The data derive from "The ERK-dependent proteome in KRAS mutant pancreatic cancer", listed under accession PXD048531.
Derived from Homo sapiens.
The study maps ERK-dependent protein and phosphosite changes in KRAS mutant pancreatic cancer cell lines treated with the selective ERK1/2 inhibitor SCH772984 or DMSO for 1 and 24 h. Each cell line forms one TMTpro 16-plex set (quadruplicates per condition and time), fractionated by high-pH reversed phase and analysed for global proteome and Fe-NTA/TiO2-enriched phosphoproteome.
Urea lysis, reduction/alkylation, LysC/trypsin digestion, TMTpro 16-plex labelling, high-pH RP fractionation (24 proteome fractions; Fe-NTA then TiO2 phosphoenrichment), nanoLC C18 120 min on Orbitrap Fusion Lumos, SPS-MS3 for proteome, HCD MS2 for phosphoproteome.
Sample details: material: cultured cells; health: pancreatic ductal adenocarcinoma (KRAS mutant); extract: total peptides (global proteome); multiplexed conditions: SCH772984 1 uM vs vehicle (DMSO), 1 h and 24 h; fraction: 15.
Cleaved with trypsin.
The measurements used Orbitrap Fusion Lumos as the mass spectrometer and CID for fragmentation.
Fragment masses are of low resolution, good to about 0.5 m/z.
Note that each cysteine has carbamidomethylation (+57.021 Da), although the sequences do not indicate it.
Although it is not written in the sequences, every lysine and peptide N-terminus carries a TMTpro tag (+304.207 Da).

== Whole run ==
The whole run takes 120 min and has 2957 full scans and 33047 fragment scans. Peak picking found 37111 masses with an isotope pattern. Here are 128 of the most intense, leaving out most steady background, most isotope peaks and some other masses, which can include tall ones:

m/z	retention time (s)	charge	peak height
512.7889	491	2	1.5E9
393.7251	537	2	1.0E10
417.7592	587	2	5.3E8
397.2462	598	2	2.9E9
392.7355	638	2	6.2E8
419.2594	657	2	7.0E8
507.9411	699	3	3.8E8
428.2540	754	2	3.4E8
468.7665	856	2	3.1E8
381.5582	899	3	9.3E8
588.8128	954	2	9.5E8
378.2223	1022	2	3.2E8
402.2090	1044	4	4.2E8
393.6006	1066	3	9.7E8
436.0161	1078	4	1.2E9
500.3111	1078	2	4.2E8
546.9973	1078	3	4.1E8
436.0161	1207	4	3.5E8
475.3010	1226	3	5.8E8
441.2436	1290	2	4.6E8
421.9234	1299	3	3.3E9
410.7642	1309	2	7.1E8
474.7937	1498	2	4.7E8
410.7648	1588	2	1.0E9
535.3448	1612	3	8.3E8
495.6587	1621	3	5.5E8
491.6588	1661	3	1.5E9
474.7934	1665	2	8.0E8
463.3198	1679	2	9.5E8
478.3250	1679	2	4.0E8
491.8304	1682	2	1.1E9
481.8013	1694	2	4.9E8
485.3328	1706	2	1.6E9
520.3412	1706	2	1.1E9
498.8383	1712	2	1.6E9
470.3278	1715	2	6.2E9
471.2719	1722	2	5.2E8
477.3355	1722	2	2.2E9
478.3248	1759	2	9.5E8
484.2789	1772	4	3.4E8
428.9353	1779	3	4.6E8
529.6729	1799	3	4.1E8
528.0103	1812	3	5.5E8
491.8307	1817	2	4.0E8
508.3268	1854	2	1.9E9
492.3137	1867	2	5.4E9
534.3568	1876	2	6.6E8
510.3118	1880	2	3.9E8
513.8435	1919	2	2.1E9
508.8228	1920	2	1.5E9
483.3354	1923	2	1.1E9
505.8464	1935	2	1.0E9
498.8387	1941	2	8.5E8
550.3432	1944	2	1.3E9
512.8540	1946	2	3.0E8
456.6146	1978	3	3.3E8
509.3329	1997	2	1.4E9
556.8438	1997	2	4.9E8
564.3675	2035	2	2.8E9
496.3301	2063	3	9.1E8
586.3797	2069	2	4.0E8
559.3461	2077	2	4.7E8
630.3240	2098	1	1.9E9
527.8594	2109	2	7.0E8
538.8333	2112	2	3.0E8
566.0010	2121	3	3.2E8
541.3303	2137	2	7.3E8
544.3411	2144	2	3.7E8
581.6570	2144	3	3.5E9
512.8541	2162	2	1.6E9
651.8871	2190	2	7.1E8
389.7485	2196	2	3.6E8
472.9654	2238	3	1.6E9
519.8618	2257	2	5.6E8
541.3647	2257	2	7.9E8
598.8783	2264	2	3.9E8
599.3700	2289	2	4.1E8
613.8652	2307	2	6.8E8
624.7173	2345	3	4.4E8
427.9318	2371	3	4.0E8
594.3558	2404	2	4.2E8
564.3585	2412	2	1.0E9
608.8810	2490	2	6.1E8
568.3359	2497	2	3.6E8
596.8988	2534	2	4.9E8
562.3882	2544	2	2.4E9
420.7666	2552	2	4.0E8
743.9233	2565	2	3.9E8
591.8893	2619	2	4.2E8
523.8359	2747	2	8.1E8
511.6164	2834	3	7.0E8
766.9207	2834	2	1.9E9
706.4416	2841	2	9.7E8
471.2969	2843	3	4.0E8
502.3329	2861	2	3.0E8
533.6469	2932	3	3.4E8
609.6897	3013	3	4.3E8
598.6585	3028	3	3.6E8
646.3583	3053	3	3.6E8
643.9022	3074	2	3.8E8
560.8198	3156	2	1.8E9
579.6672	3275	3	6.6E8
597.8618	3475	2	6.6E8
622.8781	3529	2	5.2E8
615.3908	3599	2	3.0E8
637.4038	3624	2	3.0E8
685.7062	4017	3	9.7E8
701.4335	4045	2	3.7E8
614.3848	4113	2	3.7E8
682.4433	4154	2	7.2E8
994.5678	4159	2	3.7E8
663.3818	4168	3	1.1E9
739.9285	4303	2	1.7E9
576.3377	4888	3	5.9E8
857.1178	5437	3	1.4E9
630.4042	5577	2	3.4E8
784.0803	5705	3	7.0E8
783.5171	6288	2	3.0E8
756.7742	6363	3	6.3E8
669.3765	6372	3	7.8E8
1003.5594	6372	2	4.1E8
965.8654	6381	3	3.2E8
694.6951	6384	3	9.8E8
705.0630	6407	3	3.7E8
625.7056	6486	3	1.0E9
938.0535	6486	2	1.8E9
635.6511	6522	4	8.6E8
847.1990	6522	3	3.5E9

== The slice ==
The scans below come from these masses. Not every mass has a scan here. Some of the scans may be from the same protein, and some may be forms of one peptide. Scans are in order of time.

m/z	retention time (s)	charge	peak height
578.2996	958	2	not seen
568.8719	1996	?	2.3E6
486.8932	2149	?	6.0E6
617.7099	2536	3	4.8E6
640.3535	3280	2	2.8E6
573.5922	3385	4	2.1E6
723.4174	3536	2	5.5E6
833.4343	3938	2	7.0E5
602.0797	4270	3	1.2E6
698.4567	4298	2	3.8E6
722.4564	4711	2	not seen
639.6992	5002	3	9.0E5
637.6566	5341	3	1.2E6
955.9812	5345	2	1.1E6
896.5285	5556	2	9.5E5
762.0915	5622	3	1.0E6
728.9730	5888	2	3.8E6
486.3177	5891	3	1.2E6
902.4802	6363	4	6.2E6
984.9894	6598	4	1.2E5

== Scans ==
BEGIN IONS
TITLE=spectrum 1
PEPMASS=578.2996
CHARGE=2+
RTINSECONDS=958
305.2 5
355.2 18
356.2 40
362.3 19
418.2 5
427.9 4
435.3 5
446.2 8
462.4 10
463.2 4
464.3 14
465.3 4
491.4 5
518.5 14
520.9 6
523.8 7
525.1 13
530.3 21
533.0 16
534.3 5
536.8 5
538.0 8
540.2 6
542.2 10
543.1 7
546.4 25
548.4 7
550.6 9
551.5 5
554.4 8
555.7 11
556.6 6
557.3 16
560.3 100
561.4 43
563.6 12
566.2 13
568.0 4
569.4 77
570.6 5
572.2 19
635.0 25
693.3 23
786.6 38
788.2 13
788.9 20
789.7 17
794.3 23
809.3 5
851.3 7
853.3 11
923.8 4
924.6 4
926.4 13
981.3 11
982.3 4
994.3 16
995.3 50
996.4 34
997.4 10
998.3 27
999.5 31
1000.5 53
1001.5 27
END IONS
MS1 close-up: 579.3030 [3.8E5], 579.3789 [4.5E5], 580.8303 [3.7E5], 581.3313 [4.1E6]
Hits:
1) GPAYCQR (strong, 90%)
Source protein: Transmembrane and coiled-coil domain-containing protein 6 (TMCO6, Q96DC7)
Interpreted peaks: p-H2O++ (569.4), y6+ (794.3), b4+ (693.3), b3+ (530.3), b1+ (362.3), b5+ (853.3), b6+ (981.3), y3-NH3+ (446.2), b6+ M+1 (982.3)

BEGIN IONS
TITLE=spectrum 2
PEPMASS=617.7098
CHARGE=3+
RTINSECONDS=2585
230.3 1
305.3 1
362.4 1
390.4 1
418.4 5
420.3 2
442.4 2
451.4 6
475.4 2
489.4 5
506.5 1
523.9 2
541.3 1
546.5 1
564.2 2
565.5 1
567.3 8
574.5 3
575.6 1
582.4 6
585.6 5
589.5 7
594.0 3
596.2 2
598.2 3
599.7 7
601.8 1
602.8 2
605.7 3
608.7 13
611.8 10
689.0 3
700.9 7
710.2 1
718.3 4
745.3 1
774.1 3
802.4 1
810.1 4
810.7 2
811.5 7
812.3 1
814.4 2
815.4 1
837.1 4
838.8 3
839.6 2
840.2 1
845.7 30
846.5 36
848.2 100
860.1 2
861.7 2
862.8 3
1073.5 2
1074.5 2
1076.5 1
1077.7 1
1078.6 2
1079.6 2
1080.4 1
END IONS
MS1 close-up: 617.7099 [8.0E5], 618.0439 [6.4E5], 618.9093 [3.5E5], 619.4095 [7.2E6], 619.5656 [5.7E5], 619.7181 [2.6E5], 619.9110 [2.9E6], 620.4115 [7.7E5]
Hits:
1) GINESYKK (strong, 90%)
Source protein: Palmitoyl-protein thioesterase 1 (PPT1, P50897)
Interpreted peaks: p-H2O+++ (611.8), y4++ (567.3), b7++ (700.9), b3+ (589.5), y1+ (451.4), b4+ (718.3), y6++ (689.0), y3++ (523.9)

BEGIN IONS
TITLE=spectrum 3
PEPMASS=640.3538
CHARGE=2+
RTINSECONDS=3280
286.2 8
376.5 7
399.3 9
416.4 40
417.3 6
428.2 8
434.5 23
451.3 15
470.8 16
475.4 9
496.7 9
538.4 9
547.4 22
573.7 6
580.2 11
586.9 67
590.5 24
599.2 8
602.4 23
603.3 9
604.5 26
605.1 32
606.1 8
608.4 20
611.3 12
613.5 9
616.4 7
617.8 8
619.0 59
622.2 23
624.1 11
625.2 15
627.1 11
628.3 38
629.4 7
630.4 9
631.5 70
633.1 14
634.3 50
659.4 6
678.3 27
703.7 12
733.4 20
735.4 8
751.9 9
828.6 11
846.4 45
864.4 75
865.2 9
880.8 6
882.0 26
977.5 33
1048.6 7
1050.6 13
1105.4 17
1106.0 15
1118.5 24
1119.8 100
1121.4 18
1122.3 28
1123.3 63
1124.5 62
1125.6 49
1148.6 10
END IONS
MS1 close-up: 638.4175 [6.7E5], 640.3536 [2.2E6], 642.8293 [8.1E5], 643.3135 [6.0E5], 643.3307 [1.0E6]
Hits:
1) ELMGELQR (very strong, 99%)
Source protein: E3 ubiquitin-protein ligase TRIM32 (TRIM32, Q13049)
Interpreted peaks: b5+ (864.4), p-H2O++ (631.5), y7+ (846.4), y3+ (416.4), b6+ (977.5), b3+ (678.3), b1+ (434.5), y5+ (602.4), b2+ (547.4), y6+ (733.4), y5+ M+1 (603.3), b5+ M+1 (865.2), y3-NH3+ (399.3), y2-NH3+ (286.2), b4+ (735.4), y3+ M+1 (417.3)

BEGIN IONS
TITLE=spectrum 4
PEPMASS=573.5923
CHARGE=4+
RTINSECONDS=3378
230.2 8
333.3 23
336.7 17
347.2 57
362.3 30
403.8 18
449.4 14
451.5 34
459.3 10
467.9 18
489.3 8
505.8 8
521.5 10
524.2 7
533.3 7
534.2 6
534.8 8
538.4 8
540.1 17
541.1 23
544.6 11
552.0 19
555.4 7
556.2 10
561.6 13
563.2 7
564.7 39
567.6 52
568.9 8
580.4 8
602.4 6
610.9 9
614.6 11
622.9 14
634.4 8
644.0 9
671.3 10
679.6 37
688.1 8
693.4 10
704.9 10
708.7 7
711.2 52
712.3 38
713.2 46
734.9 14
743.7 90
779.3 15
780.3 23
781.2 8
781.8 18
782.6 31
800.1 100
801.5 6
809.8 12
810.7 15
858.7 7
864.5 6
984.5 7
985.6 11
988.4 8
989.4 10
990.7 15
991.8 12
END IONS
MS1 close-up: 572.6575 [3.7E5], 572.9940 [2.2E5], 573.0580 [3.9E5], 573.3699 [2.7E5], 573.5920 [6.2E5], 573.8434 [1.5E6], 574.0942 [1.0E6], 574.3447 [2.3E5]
Hits:
1) GPPHLQIRPPSQDLK (very strong, 99%)
Source protein: Endoplasmic reticulum mannosyl-oligosaccharide 1,2-alpha-mannosidase (MAN1B1, Q9UKM7)
Interpreted peaks: y11++ (800.1), y10++ (743.7), b4++ (347.2), y2+ (564.7), y3+ (679.6), y1+ (451.5), b1+ (362.3), b6++ (467.9), y8++ (622.9), b4+ (693.4), b2+ (459.3), b8++ (602.4), b13++ (864.5)

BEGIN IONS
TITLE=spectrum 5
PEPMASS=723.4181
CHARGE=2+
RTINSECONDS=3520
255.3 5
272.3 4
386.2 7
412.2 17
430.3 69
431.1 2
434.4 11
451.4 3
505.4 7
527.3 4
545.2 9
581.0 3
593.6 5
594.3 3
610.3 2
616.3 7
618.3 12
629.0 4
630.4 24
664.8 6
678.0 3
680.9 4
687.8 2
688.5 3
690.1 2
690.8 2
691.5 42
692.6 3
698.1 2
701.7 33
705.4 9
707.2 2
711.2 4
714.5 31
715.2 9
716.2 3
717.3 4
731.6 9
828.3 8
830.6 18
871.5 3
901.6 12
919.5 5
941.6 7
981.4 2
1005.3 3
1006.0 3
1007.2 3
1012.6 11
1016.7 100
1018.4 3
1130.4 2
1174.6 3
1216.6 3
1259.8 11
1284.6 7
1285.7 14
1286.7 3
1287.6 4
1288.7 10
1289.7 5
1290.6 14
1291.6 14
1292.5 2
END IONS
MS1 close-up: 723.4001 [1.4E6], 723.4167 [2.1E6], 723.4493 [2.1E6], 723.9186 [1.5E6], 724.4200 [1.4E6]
Hits:
1) EALLVAN(deam)GTPR (very strong, 99%)
Source protein: Aldehyde dehydrogenase family 16 member A1 (ALDH16A1, Q8IZ83)
Interpreted peaks: b7+ (1016.7), y4+ (430.3), p-H2O++ (714.5), b5+ (830.6), y4-H2O+ (412.2), b6+ (901.6), b3+ (618.3), b1+ (434.4), y10+ (1012.6), b4+ (731.6), y5+ (545.2), b2+ (505.4), y6+ (616.3), y9+ (941.6), y2-NH3+ (255.3), y2+ (272.3), y5-H2O+ (527.3), b9+ (1174.6), y4+ M+1 (431.1)

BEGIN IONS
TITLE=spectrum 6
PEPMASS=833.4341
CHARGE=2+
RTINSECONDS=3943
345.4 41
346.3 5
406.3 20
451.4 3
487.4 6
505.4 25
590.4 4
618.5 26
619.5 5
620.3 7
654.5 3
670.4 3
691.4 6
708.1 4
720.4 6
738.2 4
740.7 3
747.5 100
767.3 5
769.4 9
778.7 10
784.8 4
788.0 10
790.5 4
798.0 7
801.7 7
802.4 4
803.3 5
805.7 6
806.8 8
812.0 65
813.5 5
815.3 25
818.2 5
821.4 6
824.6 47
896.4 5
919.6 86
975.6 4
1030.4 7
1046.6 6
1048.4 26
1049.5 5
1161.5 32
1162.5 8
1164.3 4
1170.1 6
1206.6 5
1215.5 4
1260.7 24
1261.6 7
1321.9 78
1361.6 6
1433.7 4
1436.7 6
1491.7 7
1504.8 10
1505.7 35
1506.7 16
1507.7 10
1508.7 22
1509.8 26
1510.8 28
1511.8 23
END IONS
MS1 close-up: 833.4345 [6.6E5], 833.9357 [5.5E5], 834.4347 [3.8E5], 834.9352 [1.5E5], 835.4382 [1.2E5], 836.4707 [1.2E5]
Hits:
1) TVIEPMACDGLR (very strong, 99%)
Source protein: Plasma membrane calcium-transporting ATPase 4 (ATP2B4, P23634)
Interpreted peaks: b4+ (747.5), y8+ (919.6), b9+ (1321.9), p-H2O++ (824.6), y3+ (345.4), y10+ (1161.5), b3+ (618.5), y9+ (1048.4), b2+ (505.4), y11+ (1260.7), b1+ (406.3), y10+ M+1 (1162.5), y9-H2O+ (1030.4), y5+ (620.3), b11+ (1491.7), y11+ M+1 (1261.6), b7+ (1046.6), y6+ (691.4), b2-H2O+ (487.4), y9+ M+1 (1049.5), b3+ M+1 (619.5), b8+ (1206.6), b6+ (975.6), a3+ (590.4)

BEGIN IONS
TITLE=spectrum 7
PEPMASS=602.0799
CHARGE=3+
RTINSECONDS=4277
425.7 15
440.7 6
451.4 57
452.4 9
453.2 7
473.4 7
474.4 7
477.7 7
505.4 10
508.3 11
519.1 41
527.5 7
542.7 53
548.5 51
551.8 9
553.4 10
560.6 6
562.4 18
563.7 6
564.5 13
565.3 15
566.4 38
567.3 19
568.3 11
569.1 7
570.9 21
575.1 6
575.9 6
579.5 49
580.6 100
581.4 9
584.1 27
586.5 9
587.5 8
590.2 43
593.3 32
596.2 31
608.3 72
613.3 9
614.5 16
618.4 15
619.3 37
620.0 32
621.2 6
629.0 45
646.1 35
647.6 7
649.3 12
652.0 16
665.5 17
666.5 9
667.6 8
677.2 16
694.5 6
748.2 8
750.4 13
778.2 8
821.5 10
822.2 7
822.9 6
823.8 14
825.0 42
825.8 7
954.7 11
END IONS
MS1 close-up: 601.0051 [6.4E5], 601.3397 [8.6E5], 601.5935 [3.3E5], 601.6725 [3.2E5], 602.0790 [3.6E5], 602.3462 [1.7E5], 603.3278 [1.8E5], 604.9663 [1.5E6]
Hits:
1) LKPPIVPK (strong, 90%)
Source protein: cAMP-dependent protein kinase catalytic subunit PRKX (PRKX, P51817)
Interpreted peaks: y1+ (451.4), y2+ (548.5), b5++ (579.5), b6++ (629.0), p-H2O+++ (596.2), y6+ (954.7), y1+ M+1 (452.4), y3+ (647.6)

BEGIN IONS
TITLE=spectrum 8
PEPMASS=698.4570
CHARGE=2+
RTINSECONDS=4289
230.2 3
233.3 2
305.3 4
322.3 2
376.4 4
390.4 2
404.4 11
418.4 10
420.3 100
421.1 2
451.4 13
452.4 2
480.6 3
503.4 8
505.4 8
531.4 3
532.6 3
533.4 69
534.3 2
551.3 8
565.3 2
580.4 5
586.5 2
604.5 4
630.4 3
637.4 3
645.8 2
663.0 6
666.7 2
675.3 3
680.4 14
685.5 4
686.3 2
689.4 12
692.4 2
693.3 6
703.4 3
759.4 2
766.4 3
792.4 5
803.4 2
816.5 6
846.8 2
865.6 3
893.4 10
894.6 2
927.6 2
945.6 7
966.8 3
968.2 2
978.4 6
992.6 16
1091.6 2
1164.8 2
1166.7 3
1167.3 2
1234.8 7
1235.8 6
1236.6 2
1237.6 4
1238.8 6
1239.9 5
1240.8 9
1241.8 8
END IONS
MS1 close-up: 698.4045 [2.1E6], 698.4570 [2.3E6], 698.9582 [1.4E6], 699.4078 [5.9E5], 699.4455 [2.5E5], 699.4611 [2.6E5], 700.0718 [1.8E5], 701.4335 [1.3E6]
Hits:
1) VVTVLEK (very strong, 98%)
Source protein: Biotin--protein ligase (HLCS, P50747)
Interpreted peaks: y6+ (992.6), y1+ (451.4), p-H2O++ (689.4), b1+ (404.4), y5+ (893.4), b2+ (503.4), b6+ (945.6), b5+ (816.5), y3+ (693.3), y2+ (580.4), y4+ (792.4), a1+ (376.4), b3+ (604.5), b4-H2O+ (685.5), b4+ (703.4), b6-H2O+ (927.6), b3-H2O+ (586.5), y5+ M+1 (894.6), y1+ M+1 (452.4)

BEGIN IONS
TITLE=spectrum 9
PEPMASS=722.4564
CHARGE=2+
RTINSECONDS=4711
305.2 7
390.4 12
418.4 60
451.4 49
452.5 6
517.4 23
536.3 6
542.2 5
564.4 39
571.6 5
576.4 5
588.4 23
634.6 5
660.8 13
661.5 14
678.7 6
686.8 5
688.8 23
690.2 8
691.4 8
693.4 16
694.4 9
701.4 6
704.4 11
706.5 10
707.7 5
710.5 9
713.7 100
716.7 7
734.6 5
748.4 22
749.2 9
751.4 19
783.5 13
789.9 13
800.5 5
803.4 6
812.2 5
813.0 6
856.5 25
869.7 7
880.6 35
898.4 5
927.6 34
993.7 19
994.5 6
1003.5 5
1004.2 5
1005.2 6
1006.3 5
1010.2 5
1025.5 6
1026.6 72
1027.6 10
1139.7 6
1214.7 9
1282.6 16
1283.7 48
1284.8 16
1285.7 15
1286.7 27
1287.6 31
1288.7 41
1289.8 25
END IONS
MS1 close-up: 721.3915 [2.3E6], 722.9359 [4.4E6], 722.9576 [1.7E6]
Hits:
1) IVAYELK (very strong, 98%)
Source protein: Transcription initiation factor TFIID subunit 2 (TAF2, Q6P1X5)
Interpreted peaks: p-H2O++ (713.7), y6+ (1026.6), b1+ (418.4), y1+ (451.4), y2+ (564.4), b5+ (880.6), y5+ (927.6), y4+ (856.5), b2+ (517.4), b3+ (588.4), b6+ (993.7), b4+ (751.4), y3+ (693.4), a1+ (390.4), y6+ M+1 (1027.6), y3+ M+1 (694.4), y1+ M+1 (452.5), b6+ M+1 (994.5)

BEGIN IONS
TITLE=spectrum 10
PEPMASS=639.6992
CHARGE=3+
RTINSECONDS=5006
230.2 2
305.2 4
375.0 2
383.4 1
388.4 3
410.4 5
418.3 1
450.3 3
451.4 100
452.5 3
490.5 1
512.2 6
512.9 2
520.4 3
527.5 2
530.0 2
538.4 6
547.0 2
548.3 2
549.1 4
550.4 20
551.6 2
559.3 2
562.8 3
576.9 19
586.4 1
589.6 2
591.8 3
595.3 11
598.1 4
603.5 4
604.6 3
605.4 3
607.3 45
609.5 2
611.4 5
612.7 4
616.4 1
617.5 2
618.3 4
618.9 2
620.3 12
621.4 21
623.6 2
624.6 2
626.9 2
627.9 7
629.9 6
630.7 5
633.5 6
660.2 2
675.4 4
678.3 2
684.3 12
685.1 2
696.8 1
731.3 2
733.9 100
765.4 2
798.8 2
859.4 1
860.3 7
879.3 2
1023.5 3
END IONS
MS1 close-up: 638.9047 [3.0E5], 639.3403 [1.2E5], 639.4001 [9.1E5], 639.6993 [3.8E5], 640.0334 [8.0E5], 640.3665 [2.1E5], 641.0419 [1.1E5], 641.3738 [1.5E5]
Hits:
1) EIIAEYESQVK (very strong, 99%)
Source protein: SLIT-ROBO Rho GTPase-activating protein 1 (SRGAP1, Q7Z6B7)
Interpreted peaks: b10++ (733.9), y1+ (451.4), y2+ (550.4), b7++ (576.9), b8++ (620.3), b9++ (684.3), y1+ M+1 (452.5), b6+ (1023.5), y3+ (678.3), y2+ M+1 (551.6)

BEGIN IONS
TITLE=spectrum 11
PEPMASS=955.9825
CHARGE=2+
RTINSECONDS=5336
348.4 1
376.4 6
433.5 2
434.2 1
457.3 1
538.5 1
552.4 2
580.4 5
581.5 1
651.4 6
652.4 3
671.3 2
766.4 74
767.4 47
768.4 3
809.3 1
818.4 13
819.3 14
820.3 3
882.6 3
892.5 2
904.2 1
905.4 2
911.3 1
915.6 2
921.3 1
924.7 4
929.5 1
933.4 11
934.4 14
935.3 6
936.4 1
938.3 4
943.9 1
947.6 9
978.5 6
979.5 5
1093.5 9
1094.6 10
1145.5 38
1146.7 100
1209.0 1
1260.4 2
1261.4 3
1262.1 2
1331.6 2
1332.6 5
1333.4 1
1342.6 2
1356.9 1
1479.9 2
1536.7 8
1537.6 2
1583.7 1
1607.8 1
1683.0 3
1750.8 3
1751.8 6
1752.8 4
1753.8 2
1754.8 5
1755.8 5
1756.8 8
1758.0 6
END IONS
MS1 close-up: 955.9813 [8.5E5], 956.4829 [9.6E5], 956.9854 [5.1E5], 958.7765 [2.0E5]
Hits:
1) AGFADPDDFTLGAGPR (very strong, 99%)
Source protein: Protein FAM83H (FAM83H, Q6ZRV2)
Interpreted peaks: b5+ (766.4), b5+ M+1 (767.4), y11+ (1145.5), y8+ (818.4), y9+ (933.4), b8+ (1093.5), b4+ (651.4), b7+ (978.5), b1+ (376.4), b3+ (580.4), b7+ M+1 (979.5), b4+ M+1 (652.4), b2+ (433.5), b3+ M+1 (581.5)

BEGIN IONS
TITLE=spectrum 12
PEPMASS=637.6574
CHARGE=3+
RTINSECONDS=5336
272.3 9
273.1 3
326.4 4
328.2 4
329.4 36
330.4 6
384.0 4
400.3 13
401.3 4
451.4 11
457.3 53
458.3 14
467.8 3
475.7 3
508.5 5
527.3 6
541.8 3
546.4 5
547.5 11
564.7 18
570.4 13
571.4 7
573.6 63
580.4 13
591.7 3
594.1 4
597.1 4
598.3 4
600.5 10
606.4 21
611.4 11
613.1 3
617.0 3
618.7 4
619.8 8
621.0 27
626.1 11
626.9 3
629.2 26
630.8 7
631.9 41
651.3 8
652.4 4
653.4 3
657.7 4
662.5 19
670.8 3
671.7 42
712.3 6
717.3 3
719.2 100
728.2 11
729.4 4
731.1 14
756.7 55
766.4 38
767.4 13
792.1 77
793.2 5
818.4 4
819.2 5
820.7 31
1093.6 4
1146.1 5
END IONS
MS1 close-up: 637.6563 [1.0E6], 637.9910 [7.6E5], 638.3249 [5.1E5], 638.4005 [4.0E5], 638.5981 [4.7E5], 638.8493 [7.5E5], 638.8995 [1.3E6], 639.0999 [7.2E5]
The same neutral mass as scan 11, at another charge and at about the same time. The peaks in common include that scan's b3+, b4+, b5+, b8+ and y8+.
Hits:
1) AGFADPDDFTLGAGPR (very strong, 99%)
Source protein: Protein FAM83H (FAM83H, Q6ZRV2)
Interpreted peaks: b11-H2O++ (719.2), b13++ (792.1), y11++ (573.6), b12++ (756.7), y5+ (457.3), b10++ (671.7), p-H2O+++ (631.9), b5+ (766.4), y3+ (329.4), b14++ (820.7), b9++ (621.0), b10-H2O++ (662.5), y14-H2O++ (731.1), y5+ M+1 (458.3), b3+ (580.4), y6+ (570.4), b5+ M+1 (767.4), y4+ (400.3), b8++ (547.5), b11++ (728.2), y2+ (272.3), b4+ (651.3), y6+ M+1 (571.4), y8+ (818.4), y4+ M+1 (401.3), b8+ (1093.6), b4+ M+1 (652.4)

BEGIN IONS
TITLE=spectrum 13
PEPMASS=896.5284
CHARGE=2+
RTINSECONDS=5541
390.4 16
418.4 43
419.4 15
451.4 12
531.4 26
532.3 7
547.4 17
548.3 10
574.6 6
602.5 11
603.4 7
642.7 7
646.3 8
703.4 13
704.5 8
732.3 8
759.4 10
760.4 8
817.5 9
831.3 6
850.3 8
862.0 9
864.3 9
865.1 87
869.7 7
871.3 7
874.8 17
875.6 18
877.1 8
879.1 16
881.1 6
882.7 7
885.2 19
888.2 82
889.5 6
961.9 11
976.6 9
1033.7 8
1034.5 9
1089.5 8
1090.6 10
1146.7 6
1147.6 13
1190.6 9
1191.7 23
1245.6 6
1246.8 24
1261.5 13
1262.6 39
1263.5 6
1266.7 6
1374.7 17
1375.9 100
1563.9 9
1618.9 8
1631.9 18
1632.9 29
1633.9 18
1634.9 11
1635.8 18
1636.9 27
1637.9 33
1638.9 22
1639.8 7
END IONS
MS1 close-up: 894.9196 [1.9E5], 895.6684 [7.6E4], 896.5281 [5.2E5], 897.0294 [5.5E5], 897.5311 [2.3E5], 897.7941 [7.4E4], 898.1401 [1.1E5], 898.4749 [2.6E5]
Hits:
1) ILATNSELVGTLTR (very strong, 99%)
Source protein: Transcription initiation factor TFIID subunit 4 (TAF4, O00268)
Interpreted peaks: b1+ (418.4), b2+ (531.4), y5+ (547.4), y13+ (1374.7), a1+ (390.4), b1+ M+1 (419.4), y12+ (1261.5), b4+ (703.4), b3+ (602.5), y7+ (759.4), y11+ (1190.6), b5+ (817.5), y10+ (1089.5), b7+ (1033.7), y6+ (646.3), b2+ M+1 (532.3), y8-NH3+ (871.3), b8+ (1146.7), b9+ (1245.6), a3+ (574.6)

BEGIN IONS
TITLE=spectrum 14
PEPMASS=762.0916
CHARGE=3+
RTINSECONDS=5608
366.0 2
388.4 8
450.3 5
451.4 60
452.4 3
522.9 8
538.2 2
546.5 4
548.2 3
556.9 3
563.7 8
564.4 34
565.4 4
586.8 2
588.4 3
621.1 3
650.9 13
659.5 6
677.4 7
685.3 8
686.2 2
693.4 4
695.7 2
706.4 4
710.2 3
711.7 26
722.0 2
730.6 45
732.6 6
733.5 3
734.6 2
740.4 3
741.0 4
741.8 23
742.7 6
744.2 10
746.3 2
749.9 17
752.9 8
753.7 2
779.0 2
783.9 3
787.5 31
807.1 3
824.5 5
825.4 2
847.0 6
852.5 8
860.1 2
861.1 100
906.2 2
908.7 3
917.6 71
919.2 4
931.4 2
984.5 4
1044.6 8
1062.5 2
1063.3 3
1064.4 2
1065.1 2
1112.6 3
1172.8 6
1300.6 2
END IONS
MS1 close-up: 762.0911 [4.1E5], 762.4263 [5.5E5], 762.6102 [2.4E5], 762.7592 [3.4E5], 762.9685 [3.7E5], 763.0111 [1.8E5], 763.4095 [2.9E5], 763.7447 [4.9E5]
Hits:
1) GPEAASNIQQCLFLK (very strong, 99%)
Source protein: E3 ubiquitin-protein ligase TRIM32 (TRIM32, Q13049)
Interpreted peaks: b13++ (861.1), b14++ (917.6), y1+ (451.4), b5+ (730.6), y2+ (564.4), b12++ (787.5), y3+ (711.7), b10++ (650.9), b8++ (522.9), b8+ (1044.6), y8++ (677.4), b9+ (1172.8), b4+ (659.5), y2+ M+1 (565.4), y2-H2O+ (546.5), y1+ M+1 (452.4), y7++ (621.1), b3+ (588.4)

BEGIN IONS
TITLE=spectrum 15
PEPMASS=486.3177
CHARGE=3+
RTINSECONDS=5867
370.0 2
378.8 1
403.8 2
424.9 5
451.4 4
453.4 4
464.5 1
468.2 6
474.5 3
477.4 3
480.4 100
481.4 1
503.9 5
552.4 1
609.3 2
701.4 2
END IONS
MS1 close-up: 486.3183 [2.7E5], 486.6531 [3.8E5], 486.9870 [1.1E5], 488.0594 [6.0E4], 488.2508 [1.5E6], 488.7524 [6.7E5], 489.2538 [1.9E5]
Hits:
1) GILLFGTK (very strong, 99%)
Source protein: Very long-chain specific acyl-CoA dehydrogenase, mitochondrial (ACADVL, P49748)
Interpreted peaks: p-H2O+++ (480.4), b7++ (503.9), b5++ (424.9), y1+ (451.4), b6++ (453.4)

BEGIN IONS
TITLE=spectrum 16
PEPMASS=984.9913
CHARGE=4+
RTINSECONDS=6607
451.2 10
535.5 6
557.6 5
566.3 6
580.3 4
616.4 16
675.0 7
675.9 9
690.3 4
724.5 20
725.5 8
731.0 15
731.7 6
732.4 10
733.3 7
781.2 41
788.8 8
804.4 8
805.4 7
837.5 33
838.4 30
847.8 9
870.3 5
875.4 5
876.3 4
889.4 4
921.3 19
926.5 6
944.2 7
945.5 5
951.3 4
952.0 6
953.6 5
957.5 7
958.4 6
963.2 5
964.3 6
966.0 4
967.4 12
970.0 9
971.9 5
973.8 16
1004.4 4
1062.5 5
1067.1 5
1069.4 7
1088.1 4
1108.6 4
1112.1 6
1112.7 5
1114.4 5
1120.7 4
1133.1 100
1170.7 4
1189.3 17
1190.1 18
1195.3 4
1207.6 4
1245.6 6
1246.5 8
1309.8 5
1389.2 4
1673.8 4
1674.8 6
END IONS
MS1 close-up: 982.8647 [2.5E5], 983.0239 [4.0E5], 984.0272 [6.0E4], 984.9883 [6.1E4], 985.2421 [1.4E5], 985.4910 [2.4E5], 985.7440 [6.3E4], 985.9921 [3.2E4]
Hits:
1) DPVPSGFSAGEVLIPLADEYDPM(ox)FPNDYEK (strong, 90%)
Source protein: Splicing factor 45 (RBM17, Q96I25)
Interpreted peaks: b13++ (781.2), b14++ (837.5), b12++ (724.5), y17++ (1189.3), b3+ (616.4), y9++ (731.0), y1+ (451.2), y6+ (1069.4), y18++ (1245.6), b14+ M+1 (1674.8), b14+ (1673.8), y2+ (580.3), b7+ (1004.4)

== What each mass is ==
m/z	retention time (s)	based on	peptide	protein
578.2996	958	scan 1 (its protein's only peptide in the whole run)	GPAYCQR	TMCO6 (rests on one peptide)
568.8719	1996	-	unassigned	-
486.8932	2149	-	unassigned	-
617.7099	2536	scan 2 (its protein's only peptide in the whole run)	GINESYKK	PPT1 (rests on one peptide)
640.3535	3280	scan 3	ELMGELQR	TRIM32
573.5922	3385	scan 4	GPPHLQIRPPSQDLK	MAN1B1
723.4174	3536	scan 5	EALLVAN(deam)GTPR	ALDH16A1
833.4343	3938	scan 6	TVIEPMACDGLR	ATP2B4
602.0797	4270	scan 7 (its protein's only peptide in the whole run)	LKPPIVPK	PRKX (rests on one peptide)
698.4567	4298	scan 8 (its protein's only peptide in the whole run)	VVTVLEK	HLCS (rests on one peptide)
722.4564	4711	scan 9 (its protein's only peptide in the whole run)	IVAYELK	TAF2 (rests on one peptide)
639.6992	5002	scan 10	EIIAEYESQVK	SRGAP1
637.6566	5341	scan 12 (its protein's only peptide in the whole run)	AGFADPDDFTLGAGPR	FAM83H (rests on one peptide)
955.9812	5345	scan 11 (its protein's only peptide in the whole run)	AGFADPDDFTLGAGPR	FAM83H (rests on one peptide)
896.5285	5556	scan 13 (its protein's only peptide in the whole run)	ILATNSELVGTLTR	TAF4 (rests on one peptide)
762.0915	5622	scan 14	GPEAASNIQQCLFLK	TRIM32
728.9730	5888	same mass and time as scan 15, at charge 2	GILLFGTK	ACADVL
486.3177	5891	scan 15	GILLFGTK	ACADVL
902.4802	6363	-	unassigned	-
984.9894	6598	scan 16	DPVPSGFSAGEVLIPLADEYDPM(ox)FPNDYEK	RBM17

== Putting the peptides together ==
- Scans 3 and 14: 2 peptides of E3 ubiquitin-protein ligase TRIM32 (TRIM32, Q13049). These scans cover residues 158-165 and 345-359 of its 653 residues.